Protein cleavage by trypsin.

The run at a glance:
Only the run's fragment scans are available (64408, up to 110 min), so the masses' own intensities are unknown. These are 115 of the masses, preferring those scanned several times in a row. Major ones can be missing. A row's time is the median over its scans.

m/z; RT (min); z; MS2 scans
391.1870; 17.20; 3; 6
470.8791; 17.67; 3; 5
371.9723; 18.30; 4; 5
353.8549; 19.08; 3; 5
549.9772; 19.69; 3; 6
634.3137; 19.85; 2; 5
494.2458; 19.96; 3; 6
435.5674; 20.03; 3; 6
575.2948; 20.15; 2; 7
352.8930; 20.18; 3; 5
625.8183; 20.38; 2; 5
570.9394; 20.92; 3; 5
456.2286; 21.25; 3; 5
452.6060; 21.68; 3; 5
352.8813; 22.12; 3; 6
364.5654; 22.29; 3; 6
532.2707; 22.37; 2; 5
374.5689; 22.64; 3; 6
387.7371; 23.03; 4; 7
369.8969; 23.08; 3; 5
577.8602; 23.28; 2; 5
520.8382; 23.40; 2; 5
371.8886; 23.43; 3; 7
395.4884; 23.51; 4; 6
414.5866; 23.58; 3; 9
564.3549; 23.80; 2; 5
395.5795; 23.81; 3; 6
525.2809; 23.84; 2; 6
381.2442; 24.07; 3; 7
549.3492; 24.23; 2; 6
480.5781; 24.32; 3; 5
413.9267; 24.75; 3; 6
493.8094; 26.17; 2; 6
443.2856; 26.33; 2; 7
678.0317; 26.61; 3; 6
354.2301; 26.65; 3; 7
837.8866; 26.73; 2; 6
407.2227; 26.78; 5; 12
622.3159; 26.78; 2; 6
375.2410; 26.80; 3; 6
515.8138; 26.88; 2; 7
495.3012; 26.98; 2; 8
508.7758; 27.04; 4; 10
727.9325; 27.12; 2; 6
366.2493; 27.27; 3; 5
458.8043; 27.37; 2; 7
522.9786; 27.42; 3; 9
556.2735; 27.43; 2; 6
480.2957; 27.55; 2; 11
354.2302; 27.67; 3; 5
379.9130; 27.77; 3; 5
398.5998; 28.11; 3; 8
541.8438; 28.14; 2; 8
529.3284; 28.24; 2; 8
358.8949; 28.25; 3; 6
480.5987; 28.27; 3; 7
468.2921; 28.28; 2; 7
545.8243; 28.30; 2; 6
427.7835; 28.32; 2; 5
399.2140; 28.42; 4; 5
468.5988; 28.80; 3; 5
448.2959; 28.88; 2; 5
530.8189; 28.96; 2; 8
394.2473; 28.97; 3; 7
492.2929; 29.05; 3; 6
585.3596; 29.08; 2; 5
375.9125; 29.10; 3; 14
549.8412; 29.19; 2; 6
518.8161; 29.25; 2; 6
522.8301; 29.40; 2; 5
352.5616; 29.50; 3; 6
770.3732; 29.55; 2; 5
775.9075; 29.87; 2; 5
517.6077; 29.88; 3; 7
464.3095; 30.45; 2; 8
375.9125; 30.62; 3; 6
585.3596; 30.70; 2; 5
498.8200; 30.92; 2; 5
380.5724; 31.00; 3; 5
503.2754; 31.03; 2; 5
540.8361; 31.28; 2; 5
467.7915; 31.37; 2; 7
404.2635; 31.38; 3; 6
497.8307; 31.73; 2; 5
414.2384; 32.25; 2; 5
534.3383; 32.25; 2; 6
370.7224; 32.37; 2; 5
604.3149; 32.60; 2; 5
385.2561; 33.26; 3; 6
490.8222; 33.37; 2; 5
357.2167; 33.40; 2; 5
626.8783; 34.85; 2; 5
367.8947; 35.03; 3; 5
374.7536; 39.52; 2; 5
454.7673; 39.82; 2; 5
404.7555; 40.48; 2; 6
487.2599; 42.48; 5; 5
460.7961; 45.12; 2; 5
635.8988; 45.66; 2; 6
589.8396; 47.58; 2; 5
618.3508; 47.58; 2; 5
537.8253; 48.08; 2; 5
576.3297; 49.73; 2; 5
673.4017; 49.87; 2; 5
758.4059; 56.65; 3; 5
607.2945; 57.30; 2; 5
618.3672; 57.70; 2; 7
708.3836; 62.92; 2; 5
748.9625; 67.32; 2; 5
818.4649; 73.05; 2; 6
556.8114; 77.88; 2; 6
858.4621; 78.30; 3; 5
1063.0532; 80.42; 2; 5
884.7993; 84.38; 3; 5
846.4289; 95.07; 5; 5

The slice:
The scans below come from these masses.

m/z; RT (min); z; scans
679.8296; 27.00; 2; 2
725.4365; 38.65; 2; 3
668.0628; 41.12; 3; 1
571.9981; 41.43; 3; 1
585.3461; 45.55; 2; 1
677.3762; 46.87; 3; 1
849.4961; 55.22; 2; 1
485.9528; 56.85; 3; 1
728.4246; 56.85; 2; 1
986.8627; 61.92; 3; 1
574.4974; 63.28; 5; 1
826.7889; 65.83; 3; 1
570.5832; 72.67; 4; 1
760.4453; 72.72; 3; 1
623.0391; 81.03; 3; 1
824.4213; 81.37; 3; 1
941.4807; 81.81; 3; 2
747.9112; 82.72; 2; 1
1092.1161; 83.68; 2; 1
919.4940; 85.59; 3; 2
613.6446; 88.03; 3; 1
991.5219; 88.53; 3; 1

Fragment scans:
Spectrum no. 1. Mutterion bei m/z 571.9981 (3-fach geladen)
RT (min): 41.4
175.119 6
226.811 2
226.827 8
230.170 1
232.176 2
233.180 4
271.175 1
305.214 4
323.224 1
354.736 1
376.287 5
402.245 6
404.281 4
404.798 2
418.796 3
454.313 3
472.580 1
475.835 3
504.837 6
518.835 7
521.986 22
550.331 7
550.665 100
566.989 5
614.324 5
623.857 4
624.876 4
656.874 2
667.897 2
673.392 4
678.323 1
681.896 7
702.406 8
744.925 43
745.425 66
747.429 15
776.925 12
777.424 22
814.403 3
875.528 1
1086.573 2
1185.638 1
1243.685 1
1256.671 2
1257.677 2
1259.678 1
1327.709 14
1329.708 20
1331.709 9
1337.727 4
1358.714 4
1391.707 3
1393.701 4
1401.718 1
Proposed sequence: [TMTpro]-VK[TMTpro]AEM[Oxidation]ENLR
Probability: 90%
Competing matches: none found
Fragment ions: 175.119 -> y1, 271.175 -> y2-NH3, 305.214 -> intact tag, 376.287 -> a1, 402.245 -> y3, 404.281 -> b1, 418.796 -> b2++, 454.313 -> b3++, 518.835 -> b4++, 550.665 -> parent-CH4SO+++, 614.324 -> y5-CH4SO, 656.874 -> b6++, 678.323 -> y5, 814.403 -> y7-CH4SO

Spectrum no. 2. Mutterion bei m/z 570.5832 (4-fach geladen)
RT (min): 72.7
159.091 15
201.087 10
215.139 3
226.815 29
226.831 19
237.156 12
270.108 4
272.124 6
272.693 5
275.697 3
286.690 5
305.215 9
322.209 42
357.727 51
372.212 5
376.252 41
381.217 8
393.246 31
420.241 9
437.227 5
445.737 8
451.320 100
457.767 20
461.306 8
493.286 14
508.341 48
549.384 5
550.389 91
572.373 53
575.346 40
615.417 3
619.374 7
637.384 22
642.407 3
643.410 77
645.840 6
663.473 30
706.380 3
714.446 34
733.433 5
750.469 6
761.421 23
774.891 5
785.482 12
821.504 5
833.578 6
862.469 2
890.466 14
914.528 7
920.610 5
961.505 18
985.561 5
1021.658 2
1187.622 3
Proposed sequence: [TMTpro]-APVAAAEASDATSGLIVK[TMTpro]
Probability: 99%
Competing matches: none found
Fragment ions: 201.087 -> int AE, 272.124 -> int AAE, 275.697 -> y2++, 305.215 -> intact tag, 376.252 -> b1, 451.320 -> y1, 550.389 -> y2, 572.373 -> b3, 615.417 -> a4, 643.410 -> b4, 663.473 -> y3, 714.446 -> b5, 785.482 -> b6, 833.578 -> y5, 914.528 -> b7, 920.610 -> y6, 985.561 -> b8, 1021.658 -> y7, 1187.622 -> b10
Further peaks fit a co-eluting peptide: [TMTpro]-GVNWEALEGK[TMTpro] (3+), giving 461.306 -> b2, 508.341 -> y2, 575.346 -> b3, 637.384 -> y3, 750.469 -> y4, 821.504 -> y5, 890.466 -> b5, 961.505 -> b6

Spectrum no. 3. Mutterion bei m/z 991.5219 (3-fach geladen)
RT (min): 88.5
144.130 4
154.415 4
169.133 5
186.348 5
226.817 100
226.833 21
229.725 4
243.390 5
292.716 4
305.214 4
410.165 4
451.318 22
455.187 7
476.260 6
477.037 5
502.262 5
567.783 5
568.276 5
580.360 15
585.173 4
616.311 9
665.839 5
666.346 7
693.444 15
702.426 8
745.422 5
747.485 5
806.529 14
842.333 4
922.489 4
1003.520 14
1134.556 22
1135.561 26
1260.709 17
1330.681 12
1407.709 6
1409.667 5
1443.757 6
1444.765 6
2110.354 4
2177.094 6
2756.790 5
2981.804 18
Proposed sequence: unassigned

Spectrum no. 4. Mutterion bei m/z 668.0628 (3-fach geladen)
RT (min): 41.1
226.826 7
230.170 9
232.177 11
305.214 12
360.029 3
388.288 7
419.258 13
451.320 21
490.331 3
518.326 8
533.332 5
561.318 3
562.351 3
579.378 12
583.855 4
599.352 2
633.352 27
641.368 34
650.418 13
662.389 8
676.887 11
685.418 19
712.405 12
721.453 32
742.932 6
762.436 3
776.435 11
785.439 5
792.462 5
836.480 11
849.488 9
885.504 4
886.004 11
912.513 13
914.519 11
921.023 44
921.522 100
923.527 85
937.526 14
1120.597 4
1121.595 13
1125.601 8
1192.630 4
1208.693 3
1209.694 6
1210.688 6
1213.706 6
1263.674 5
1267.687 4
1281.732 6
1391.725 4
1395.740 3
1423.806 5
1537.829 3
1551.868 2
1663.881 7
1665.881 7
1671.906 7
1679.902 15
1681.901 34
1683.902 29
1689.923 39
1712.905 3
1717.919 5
Proposed sequence: [TMTpro]-NVDK[TMTpro]TDAAQK[TMTpro]
Probability: 99%
Competing matches: none found
Fragment ions: 305.214 -> intact tag, 419.258 -> b1, 451.320 -> y1, 490.331 -> a2, 518.326 -> b2, 533.332 -> b4++, 562.351 -> y2-NH3, 579.378 -> y2, 583.855 -> b5++, 633.352 -> b3, 641.368 -> b6++, 650.418 -> y3, 662.389 -> parent-NH3+++, 676.887 -> b7++, 685.418 -> y7++, 712.405 -> b8++, 721.453 -> y4, 742.932 -> y8++, 776.435 -> b9++, 792.462 -> y9++, 836.480 -> y5, 937.526 -> y6, 1281.732 -> b6, 1423.806 -> b8, 1551.868 -> b9

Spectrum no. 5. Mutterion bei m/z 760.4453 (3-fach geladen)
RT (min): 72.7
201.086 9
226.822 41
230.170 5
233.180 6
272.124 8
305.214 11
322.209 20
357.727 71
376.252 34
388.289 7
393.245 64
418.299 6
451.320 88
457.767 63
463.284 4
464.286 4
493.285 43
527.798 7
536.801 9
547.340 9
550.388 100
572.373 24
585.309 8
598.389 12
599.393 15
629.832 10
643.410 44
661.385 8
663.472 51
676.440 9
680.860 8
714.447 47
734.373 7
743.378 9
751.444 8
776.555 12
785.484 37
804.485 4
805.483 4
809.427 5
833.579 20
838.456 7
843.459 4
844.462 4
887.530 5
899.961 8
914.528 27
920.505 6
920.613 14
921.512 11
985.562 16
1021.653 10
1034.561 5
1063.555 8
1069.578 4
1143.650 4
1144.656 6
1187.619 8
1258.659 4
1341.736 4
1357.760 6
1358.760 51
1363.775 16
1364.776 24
Same neutral mass as scan 2, in a different charge state and at about the same time. Shared peaks include that scan's b8, b10, y1, y2, y3, y5, y6 and y7.
Proposed sequence: [TMTpro]-APVAAAEASDATSGLIVK[TMTpro]
Probability: 90%
Competing matches: none found
Fragment ions: 201.086 -> int AE, 272.124 -> int AAE, 305.214 -> intact tag, 376.252 -> b1, 451.320 -> y1, 550.388 -> y2, 572.373 -> b3, 643.410 -> b4, 663.472 -> y3, 714.447 -> b5, 776.555 -> y4, 785.484 -> b6, 833.579 -> y5, 914.528 -> b7, 920.613 -> y6, 985.562 -> b8, 1021.653 -> y7, 1187.619 -> b10, 1258.659 -> b11

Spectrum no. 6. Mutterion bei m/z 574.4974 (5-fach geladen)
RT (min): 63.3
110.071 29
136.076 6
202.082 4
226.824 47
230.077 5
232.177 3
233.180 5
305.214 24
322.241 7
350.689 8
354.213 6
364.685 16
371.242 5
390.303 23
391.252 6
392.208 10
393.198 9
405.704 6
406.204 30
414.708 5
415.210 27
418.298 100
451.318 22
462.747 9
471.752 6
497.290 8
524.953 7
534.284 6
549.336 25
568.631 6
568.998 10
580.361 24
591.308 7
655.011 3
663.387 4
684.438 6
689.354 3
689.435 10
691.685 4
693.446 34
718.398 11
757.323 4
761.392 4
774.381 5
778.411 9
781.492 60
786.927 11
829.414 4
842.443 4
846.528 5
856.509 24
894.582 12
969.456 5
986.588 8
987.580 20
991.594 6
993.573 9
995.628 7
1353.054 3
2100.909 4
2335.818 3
Proposed sequence: [TMTpro]-IMNDENFQHGGTNIHYLEK[TMTpro]
Probability: 99%
Competing matches: none found
Fragment ions: 110.071 -> imm. H, 136.076 -> imm. Y, 202.082 -> int ND-CO, 230.077 -> int ND, 305.214 -> intact tag, 390.303 -> a1, 418.298 -> b1, 451.318 -> y1, 497.290 -> y5++, 524.953 -> y11+++, 549.336 -> b2, 580.361 -> y2, 663.387 -> b3, 693.446 -> y3, 718.398 -> y10++, 761.392 -> b4-NH3, 778.411 -> b4, 786.927 -> y11++, 842.443 -> y12-NH3++, 856.509 -> y4, 993.573 -> y5

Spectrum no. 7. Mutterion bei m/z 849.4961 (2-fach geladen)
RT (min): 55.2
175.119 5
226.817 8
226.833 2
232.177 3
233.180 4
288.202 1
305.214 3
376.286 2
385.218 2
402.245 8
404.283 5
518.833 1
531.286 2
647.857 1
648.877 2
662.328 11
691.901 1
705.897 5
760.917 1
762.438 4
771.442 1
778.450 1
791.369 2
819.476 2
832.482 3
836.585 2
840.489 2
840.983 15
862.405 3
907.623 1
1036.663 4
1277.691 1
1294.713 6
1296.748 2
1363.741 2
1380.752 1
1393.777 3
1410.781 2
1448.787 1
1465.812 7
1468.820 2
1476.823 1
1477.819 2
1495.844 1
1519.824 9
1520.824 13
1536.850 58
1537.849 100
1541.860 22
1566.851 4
Relative to scan 1, this peptide measures about 15.99 Da lighter. The peaks in common include that scan's b1, b4++, y1 and y3. Shifted by that mass, divided by the ion's charge: that scan's b6++ to 648.877, y5 to 662.328.
Proposed sequence: [TMTpro]-VK[TMTpro]AEMENLR
Probability: 99%
Competing matches: none found
Fragment ions: 175.119 -> y1, 288.202 -> y2, 305.214 -> intact tag, 376.286 -> a1, 385.218 -> y3-NH3, 402.245 -> y3, 404.283 -> b1, 518.833 -> b4++, 531.286 -> y4, 647.857 -> y8++, 648.877 -> b6++, 662.328 -> y5, 705.897 -> b7++, 762.438 -> b8++, 791.369 -> y6, 836.585 -> b2, 840.489 -> parent-H2O++, 840.983 -> parent-NH3++, 862.405 -> y7, 907.623 -> b3, 1036.663 -> b4, 1277.691 -> y8-NH3, 1294.713 -> y8, 1296.748 -> b6, 1393.777 -> b7-NH3, 1410.781 -> b7

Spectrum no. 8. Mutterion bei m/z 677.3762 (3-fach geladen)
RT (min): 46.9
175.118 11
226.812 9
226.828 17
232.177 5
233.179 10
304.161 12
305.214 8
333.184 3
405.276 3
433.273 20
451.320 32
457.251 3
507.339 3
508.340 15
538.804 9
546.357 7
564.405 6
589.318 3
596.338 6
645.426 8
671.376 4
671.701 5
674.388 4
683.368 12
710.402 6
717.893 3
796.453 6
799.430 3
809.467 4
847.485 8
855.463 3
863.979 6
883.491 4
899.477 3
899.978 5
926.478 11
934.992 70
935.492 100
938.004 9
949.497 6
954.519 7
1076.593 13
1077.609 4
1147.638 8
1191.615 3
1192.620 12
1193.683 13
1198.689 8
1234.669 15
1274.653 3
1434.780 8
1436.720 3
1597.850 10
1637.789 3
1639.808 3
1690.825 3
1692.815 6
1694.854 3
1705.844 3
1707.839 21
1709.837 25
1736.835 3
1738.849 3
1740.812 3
Proposed sequence: [TMTpro]-QYSISAPNK[TMTpro]EER
Probability: 99%
Competing matches: none found
Fragment ions: 175.118 -> y1, 304.161 -> y2, 305.214 -> intact tag, 405.276 -> a1, 433.273 -> b1, 538.804 -> y6++, 596.338 -> b2, 671.376 -> parent-H2O+++, 671.701 -> parent-NH3+++, 674.388 -> y9++, 683.368 -> b3, 717.893 -> y10++, 796.453 -> b4, 799.430 -> y11++, 847.485 -> y4-H2O, 855.463 -> b10-NH3++, 863.979 -> b10++, 883.491 -> b5, 954.519 -> b6, 1076.593 -> y6, 1147.638 -> y7, 1234.669 -> y8, 1434.780 -> y10, 1597.850 -> y11

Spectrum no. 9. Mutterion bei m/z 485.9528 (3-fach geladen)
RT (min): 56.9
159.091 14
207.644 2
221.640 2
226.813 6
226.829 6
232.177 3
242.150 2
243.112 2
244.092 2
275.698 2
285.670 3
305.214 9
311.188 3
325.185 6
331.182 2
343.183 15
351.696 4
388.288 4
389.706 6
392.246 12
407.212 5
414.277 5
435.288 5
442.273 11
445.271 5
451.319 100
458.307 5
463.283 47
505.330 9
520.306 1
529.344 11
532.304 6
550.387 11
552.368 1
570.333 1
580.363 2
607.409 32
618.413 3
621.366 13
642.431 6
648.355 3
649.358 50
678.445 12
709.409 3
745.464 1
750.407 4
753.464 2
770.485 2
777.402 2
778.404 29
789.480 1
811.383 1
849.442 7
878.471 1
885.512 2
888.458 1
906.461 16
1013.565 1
Proposed sequence: [TMTpro]-SAWEAGVK[TMTpro]
Probability: 99%
Competing matches: none found
Fragment ions: 159.091 -> imm. W, 275.698 -> y2++, 305.214 -> intact tag, 392.246 -> b1, 435.288 -> a2, 445.271 -> b2-H2O, 451.319 -> y1, 463.283 -> b2, 550.387 -> y2, 607.409 -> y3, 621.366 -> a3, 649.358 -> b3, 678.445 -> y4, 750.407 -> a4, 778.404 -> b4, 789.480 -> y5-H2O, 849.442 -> b5, 878.471 -> a6, 888.458 -> b6-H2O, 906.461 -> b6

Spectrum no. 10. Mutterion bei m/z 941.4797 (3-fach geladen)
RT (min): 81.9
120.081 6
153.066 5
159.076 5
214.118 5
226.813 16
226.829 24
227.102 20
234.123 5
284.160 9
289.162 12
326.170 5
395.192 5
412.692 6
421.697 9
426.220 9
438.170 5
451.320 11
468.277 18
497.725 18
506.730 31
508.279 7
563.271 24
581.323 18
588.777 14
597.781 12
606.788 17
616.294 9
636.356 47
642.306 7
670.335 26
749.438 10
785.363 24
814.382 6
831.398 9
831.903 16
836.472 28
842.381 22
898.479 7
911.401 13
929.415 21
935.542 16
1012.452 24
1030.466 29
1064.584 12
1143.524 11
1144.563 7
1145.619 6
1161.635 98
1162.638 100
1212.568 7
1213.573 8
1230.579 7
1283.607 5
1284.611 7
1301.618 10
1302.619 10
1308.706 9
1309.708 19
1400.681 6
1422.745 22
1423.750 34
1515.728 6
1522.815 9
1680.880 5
Proposed sequence: [TMTpro]-YSDN[Deamidated]GSTLSAVNFPEVSLPLHGGR
Probability: 99%
Competing matches: none found
Fragment ions: 120.081 -> imm. F, 159.076 -> int SA, 214.118 -> int VN, 227.102 -> int PE, 289.162 -> y3, 326.170 -> int PEV, 426.220 -> y4, 468.277 -> b1, 581.323 -> y11++, 636.356 -> y6, 670.335 -> b3, 749.438 -> y7, 785.363 -> b4, 836.472 -> y8, 842.381 -> b5, 911.401 -> b6-H2O, 929.415 -> b6, 935.542 -> y9, 1012.452 -> b7-H2O, 1030.466 -> b7, 1064.584 -> y10, 1161.635 -> y11, 1162.638 -> y11 iso1, 1212.568 -> b9-H2O, 1213.573 -> b9-H2O iso1, 1230.579 -> b9, 1283.607 -> b10-H2O, 1284.611 -> b10-H2O iso1, 1301.618 -> b10, 1302.619 -> b10 iso1, 1308.706 -> y12, 1400.681 -> b11, 1422.745 -> y13, 1423.750 -> y13 iso1

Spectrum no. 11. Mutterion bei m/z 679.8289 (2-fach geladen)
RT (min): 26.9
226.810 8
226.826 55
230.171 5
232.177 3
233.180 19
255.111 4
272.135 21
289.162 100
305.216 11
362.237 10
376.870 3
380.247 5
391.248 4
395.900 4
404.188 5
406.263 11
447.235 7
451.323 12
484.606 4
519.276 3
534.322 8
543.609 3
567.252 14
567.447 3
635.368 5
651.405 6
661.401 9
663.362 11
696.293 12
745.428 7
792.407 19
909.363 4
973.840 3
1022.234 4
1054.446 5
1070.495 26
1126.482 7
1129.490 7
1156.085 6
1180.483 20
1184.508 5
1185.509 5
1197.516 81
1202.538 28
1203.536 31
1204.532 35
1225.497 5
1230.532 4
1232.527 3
Proposed sequence: [TMTpro]-TQEEYDNR
Probability: 99%
Competing matches: none found
Fragment ions: 272.135 -> y2-NH3, 289.162 -> y2, 305.216 -> intact tag, 404.188 -> y3, 406.263 -> b1, 534.322 -> b2, 567.252 -> y4, 635.368 -> a3, 663.362 -> b3, 696.293 -> y5, 792.407 -> b4, 1070.495 -> b6

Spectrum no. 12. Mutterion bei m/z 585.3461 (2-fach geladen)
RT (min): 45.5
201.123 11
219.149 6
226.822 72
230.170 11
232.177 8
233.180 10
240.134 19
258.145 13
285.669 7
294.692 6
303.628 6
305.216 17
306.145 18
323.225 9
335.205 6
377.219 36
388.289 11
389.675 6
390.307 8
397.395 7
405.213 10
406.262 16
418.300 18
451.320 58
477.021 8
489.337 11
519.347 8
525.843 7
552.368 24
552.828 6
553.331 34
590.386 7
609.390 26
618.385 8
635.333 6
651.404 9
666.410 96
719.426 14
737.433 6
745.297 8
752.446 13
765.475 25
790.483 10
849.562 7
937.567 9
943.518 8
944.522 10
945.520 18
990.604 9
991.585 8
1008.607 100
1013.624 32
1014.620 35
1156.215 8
Proposed sequence: VTGFVGGTK[TMTpro]
Probability: 99%
Competing matches: none found
Fragment ions: 201.123 -> b2, 240.134 -> b3-H2O, 258.145 -> b3, 305.216 -> intact tag, 306.145 -> int TGF, 377.219 -> a4, 405.213 -> b4, 451.320 -> y1, 552.368 -> y2, 609.390 -> y3, 666.410 -> y4, 765.475 -> y5

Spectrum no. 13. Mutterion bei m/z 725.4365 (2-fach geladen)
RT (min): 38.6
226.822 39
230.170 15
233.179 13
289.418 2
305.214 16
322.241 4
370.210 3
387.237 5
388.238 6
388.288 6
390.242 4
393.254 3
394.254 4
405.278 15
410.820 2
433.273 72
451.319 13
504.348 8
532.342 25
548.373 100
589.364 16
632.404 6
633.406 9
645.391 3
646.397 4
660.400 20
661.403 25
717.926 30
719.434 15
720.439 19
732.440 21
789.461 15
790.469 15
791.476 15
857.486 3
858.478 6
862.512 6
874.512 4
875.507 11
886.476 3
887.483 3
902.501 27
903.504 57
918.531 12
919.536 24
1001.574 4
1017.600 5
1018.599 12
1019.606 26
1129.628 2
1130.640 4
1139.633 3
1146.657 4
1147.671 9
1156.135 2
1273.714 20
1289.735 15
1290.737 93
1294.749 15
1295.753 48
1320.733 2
Proposed sequence: [TMTpro]-QVGAAGNPK[TMTpro]
Probability: 99%
Competing matches: none found
Fragment ions: 305.214 -> intact tag, 405.278 -> a1, 433.273 -> b1, 451.319 -> y1, 504.348 -> a2, 532.342 -> b2, 548.373 -> y2, 589.364 -> b3, 632.404 -> a4, 645.391 -> y3-NH3, 660.400 -> b4, 719.434 -> y4, 790.469 -> y5, 791.476 -> y5 iso1, 874.512 -> a7, 902.501 -> b7, 918.531 -> y7, 1017.600 -> y8

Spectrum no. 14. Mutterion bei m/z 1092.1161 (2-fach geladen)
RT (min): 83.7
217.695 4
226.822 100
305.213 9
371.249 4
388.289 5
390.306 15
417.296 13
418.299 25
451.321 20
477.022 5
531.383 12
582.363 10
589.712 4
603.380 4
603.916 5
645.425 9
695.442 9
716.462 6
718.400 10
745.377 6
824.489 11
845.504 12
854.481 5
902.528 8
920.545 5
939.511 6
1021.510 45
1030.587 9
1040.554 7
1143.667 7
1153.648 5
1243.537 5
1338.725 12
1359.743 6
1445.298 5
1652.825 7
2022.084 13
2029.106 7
Proposed sequence: [TMTpro]-IINAEGQLTDELMK[TMTpro]
Probability: 99%
Competing matches: none found
Fragment ions: 305.213 -> intact tag, 390.306 -> a1, 418.299 -> b1, 451.321 -> y1, 531.383 -> b2, 582.363 -> y2, 645.425 -> b3, 695.442 -> y3, 716.462 -> b4, 824.489 -> y4, 845.504 -> b5, 902.528 -> b6, 939.511 -> y5, 1030.587 -> b7, 1040.554 -> y6, 1143.667 -> b8, 1153.648 -> y7, 1338.725 -> y9, 1359.743 -> b10

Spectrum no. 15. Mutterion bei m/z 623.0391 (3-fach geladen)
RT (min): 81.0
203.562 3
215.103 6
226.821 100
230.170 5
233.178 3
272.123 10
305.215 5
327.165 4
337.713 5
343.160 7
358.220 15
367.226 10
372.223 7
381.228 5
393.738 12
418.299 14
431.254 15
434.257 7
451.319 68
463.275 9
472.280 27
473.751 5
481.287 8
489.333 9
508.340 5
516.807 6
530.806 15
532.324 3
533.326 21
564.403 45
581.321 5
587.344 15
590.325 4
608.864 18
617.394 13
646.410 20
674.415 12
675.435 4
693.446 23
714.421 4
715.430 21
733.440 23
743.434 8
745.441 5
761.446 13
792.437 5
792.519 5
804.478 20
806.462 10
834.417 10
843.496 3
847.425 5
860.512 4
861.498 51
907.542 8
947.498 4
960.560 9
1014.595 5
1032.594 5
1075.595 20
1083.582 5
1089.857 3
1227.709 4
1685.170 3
Proposed sequence: [TMTpro]-LDLSAGVDVEIK[TMTpro]
Probability: 99%
Competing matches: none found
Fragment ions: 215.103 -> int VD, 272.123 -> int GVD, 305.215 -> intact tag, 343.160 -> int AGVD, 418.299 -> b1, 451.319 -> y1, 532.324 -> y7++, 533.326 -> b2, 564.403 -> y2, 646.410 -> b3, 675.435 -> y3-H2O, 693.446 -> y3, 715.430 -> b4-H2O, 733.440 -> b4, 792.519 -> y4, 804.478 -> b5, 843.496 -> b6-H2O, 861.498 -> b6, 907.542 -> y5, 960.560 -> b7, 1075.595 -> b8

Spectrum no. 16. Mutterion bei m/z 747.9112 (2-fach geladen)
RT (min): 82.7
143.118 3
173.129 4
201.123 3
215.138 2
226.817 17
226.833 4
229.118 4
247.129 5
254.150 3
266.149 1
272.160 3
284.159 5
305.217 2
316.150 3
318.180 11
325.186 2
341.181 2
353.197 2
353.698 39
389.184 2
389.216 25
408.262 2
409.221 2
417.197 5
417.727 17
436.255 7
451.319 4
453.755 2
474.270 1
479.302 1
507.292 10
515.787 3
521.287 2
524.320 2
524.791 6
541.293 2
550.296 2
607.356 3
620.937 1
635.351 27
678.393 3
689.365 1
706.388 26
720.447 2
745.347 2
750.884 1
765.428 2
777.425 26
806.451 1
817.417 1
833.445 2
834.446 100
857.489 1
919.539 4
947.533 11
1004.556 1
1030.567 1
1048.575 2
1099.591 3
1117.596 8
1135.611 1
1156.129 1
Proposed sequence: [TMTpro]-MAQAAGITSIDL
Probability: 99%
Competing matches: none found
Fragment ions: 173.129 -> int SI-CO, 201.123 -> int SI, 215.138 -> int IT, 229.118 -> y2-H2O, 247.129 -> y2, 254.150 -> int GIT-H2O, 272.160 -> int GIT, 305.217 -> intact tag, 316.150 -> int SID, 408.262 -> a1, 417.197 -> int TSID, 436.255 -> b1, 479.302 -> a2, 507.292 -> b2, 607.356 -> a3, 635.351 -> b3, 678.393 -> a4, 689.365 -> b4-NH3, 706.388 -> b4, 777.425 -> b5, 806.451 -> a6, 817.417 -> b6-NH3, 834.446 -> b6, 919.539 -> a7, 947.533 -> b7, 1030.567 -> b8-H2O, 1048.575 -> b8, 1117.596 -> b9-H2O, 1135.611 -> b9

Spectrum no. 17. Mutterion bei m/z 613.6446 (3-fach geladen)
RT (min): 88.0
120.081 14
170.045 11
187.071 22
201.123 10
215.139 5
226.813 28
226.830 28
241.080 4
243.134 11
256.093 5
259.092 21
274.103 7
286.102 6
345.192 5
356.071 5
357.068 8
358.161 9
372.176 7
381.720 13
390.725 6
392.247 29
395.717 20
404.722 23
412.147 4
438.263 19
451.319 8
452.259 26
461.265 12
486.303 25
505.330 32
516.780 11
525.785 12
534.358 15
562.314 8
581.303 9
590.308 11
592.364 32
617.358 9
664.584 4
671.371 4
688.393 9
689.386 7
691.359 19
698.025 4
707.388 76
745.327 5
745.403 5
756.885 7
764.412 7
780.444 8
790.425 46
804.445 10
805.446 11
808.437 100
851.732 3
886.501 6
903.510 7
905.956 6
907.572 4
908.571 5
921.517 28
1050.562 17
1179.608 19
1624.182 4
Proposed sequence: unassigned

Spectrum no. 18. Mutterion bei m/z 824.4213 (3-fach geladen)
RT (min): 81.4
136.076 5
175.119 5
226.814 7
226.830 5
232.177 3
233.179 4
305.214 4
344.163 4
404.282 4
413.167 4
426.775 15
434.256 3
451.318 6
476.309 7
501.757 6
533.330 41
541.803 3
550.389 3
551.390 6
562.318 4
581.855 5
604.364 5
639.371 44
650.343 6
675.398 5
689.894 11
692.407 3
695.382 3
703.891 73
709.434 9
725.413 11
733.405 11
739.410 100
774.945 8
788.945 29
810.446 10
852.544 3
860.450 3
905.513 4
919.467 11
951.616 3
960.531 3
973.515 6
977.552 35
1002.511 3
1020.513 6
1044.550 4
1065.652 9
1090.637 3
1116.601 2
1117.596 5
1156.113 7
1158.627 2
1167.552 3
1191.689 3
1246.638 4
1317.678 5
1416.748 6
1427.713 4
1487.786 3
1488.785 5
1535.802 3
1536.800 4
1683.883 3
Proposed sequence: [TMTpro]-VYWGYAPNENLSNEELIR
Probability: 90%
Competing matches: none found
Fragment ions: 136.076 -> imm. Y, 175.119 -> y1, 305.214 -> intact tag, 404.282 -> b1, 810.446 -> b4, 860.450 -> y7, 973.515 -> b5, 1044.550 -> b6, 1427.713 -> y12

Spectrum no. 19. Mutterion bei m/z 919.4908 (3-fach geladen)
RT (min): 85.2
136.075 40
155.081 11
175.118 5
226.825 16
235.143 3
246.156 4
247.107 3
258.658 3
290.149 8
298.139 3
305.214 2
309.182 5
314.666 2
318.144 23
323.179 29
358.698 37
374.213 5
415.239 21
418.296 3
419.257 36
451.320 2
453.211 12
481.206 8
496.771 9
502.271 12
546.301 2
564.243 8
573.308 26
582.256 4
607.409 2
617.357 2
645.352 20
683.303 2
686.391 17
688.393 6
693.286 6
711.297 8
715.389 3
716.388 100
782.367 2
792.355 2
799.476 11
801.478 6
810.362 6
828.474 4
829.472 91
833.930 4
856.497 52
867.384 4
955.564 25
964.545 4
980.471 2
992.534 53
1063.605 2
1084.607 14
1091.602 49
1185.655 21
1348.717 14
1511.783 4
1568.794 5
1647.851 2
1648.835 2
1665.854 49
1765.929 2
Proposed sequence: [TMTpro]-NPEAIYVPGYYTEVGLIAQQAR
Probability: 99%
Competing matches: none found
Fragment ions: 136.075 -> imm. Y, 155.081 -> int PG, 175.118 -> y1, 246.156 -> y2, 298.139 -> int PEA, 305.214 -> intact tag, 318.144 -> int PGY, 374.213 -> y3, 419.257 -> b1, 481.206 -> int PGYY, 502.271 -> y4, 573.308 -> y5, 582.256 -> int PGYYT, 617.357 -> a3, 645.352 -> b3, 686.391 -> y6, 688.393 -> a4, 711.297 -> int PGYYTE, 716.388 -> b4, 799.476 -> y7, 801.478 -> a5, 829.472 -> b5, 856.497 -> y8, 955.564 -> y9, 964.545 -> a6, 992.534 -> b6, 1063.605 -> a7, 1084.607 -> y10, 1091.602 -> b7, 1185.655 -> y11, 1348.717 -> y12, 1511.783 -> y13, 1568.794 -> y14, 1647.851 -> y15-H2O, 1648.835 -> y15-NH3, 1665.854 -> y15

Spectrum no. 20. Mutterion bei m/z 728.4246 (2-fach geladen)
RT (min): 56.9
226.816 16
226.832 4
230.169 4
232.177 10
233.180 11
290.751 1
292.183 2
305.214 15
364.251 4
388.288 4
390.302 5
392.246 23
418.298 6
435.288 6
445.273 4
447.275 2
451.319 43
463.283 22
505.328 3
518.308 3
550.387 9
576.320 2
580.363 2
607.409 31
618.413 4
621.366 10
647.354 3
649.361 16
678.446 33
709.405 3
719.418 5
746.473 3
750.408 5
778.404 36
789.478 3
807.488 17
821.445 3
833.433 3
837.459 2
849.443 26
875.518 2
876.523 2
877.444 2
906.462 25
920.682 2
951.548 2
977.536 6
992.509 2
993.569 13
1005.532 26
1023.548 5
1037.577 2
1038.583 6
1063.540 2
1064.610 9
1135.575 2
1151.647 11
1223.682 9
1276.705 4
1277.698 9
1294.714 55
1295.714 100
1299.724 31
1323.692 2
The same neutral mass as scan 9, at another charge and at about the same time. Recurring here: that scan's b3, b4, b5, b6, y1, y2, y3 and y4.
Proposed sequence: [TMTpro]-SAWEAGVK[TMTpro]
Probability: 99%
Competing matches: none found
Fragment ions: 305.214 -> intact tag, 364.251 -> a1, 392.246 -> b1, 435.288 -> a2, 445.273 -> b2-H2O, 451.319 -> y1, 463.283 -> b2, 550.387 -> y2, 607.409 -> y3, 621.366 -> a3, 649.361 -> b3, 678.446 -> y4, 719.418 -> parent-H2O++, 750.408 -> a4, 778.404 -> b4, 789.478 -> y5-H2O, 807.488 -> y5, 821.445 -> a5, 849.443 -> b5, 906.462 -> b6, 977.536 -> a7, 993.569 -> y6, 1005.532 -> b7, 1064.610 -> y7

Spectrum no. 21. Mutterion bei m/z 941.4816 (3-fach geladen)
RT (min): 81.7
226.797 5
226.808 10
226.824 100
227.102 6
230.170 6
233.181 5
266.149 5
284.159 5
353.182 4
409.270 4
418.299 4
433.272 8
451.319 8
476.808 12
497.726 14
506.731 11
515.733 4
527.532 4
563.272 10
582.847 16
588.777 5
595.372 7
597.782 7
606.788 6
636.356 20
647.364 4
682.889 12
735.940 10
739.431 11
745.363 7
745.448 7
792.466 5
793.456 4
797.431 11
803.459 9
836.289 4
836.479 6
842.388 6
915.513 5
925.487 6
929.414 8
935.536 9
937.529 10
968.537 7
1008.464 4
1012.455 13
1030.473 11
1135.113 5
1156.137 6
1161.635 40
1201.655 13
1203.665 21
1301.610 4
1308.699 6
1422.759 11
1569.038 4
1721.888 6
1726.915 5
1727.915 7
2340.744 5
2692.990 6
The same precursor as scan 10 and at about the same time. The peaks in common include that scan's b7, b10, y6, y8, y9, y11, y12 and y13.
Proposed sequence: [TMTpro]-YSDN[Deamidated]GSTLSAVNFPEVSLPLHGGR
Probability: 80%
Competing matches: none found
Fragment ions: 636.356 -> y6, 836.479 -> y8, 842.388 -> b5, 929.414 -> b6, 935.536 -> y9, 1012.455 -> b7-H2O, 1030.473 -> b7, 1161.635 -> y11, 1301.610 -> b10, 1308.699 -> y12, 1422.759 -> y13

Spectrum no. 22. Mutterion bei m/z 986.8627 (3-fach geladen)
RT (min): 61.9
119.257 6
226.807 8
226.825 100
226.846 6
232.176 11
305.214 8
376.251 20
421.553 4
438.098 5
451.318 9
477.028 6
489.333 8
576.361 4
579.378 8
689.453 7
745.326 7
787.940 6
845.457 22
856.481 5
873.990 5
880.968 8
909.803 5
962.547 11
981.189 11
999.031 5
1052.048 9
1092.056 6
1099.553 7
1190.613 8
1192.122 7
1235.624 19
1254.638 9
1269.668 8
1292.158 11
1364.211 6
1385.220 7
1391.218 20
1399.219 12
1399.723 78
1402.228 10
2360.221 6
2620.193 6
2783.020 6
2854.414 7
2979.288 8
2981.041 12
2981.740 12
Proposed sequence: [TMTpro]-AISLSGEAQSGRIDAVNEYNQK[TMTpro]
Probability: 99%
Competing matches: none found
Fragment ions: 305.214 -> intact tag, 376.251 -> b1, 451.318 -> y1, 489.333 -> b2, 576.361 -> b3, 579.378 -> y2, 689.453 -> b4, 787.940 -> b13++, 845.457 -> b14++, 856.481 -> y4, 880.968 -> b15++, 962.547 -> b7, 981.189 -> parent-NH3+++, 999.031 -> y15++, 1052.048 -> b18++, 1092.056 -> y17++, 1099.553 -> y6, 1190.613 -> b20++, 1192.122 -> y19++, 1235.624 -> y20++, 1254.638 -> b21++, 1269.668 -> y8, 1292.158 -> y21++

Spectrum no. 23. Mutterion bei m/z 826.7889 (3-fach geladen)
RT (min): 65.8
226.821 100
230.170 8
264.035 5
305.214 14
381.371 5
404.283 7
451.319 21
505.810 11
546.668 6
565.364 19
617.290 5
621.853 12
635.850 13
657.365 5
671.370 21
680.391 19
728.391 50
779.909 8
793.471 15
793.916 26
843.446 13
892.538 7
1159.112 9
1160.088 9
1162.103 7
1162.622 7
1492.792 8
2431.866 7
Proposed sequence: [TMTpro]-K[TMTpro]GTDEMANMVIDNK[TMTpro]
Probability: 99%
Competing matches: none found
Fragment ions: 305.214 -> intact tag, 451.319 -> y1, 505.810 -> b4++, 565.364 -> y2, 635.850 -> b6++, 671.370 -> b7++, 680.391 -> y3, 728.391 -> b8++, 793.471 -> y4, 793.916 -> b9++, 843.446 -> b10++, 892.538 -> y5

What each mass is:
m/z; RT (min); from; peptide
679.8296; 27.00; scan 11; [TMTpro]-TQEEYDNR
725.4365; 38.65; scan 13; [TMTpro]-QVGAAGNPK[TMTpro]
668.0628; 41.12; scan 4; [TMTpro]-NVDK[TMTpro]TDAAQK[TMTpro]
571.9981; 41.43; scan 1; [TMTpro]-VK[TMTpro]AEM[Oxidation]ENLR
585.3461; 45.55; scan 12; VTGFVGGTK[TMTpro]
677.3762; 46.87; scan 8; [TMTpro]-QYSISAPNK[TMTpro]EER
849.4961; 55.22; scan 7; [TMTpro]-VK[TMTpro]AEMENLR
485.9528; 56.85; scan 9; [TMTpro]-SAWEAGVK[TMTpro]
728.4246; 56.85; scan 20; [TMTpro]-SAWEAGVK[TMTpro]
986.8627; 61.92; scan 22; [TMTpro]-AISLSGEAQSGRIDAVNEYNQK[TMTpro]
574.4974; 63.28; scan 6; [TMTpro]-IMNDENFQHGGTNIHYLEK[TMTpro]
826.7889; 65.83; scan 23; [TMTpro]-K[TMTpro]GTDEMANMVIDNK[TMTpro]
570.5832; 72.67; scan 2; [TMTpro]-APVAAAEASDATSGLIVK[TMTpro]
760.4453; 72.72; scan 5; [TMTpro]-APVAAAEASDATSGLIVK[TMTpro]
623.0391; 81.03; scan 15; [TMTpro]-LDLSAGVDVEIK[TMTpro]
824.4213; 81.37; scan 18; [TMTpro]-VYWGYAPNENLSNEELIR
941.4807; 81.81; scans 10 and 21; [TMTpro]-YSDN[Deamidated]GSTLSAVNFPEVSLPLHGGR
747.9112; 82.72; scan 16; [TMTpro]-MAQAAGITSIDL
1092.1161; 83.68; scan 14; [TMTpro]-IINAEGQLTDELMK[TMTpro]
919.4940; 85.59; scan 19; [TMTpro]-NPEAIYVPGYYTEVGLIAQQAR
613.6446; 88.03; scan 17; unassigned
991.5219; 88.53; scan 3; unassigned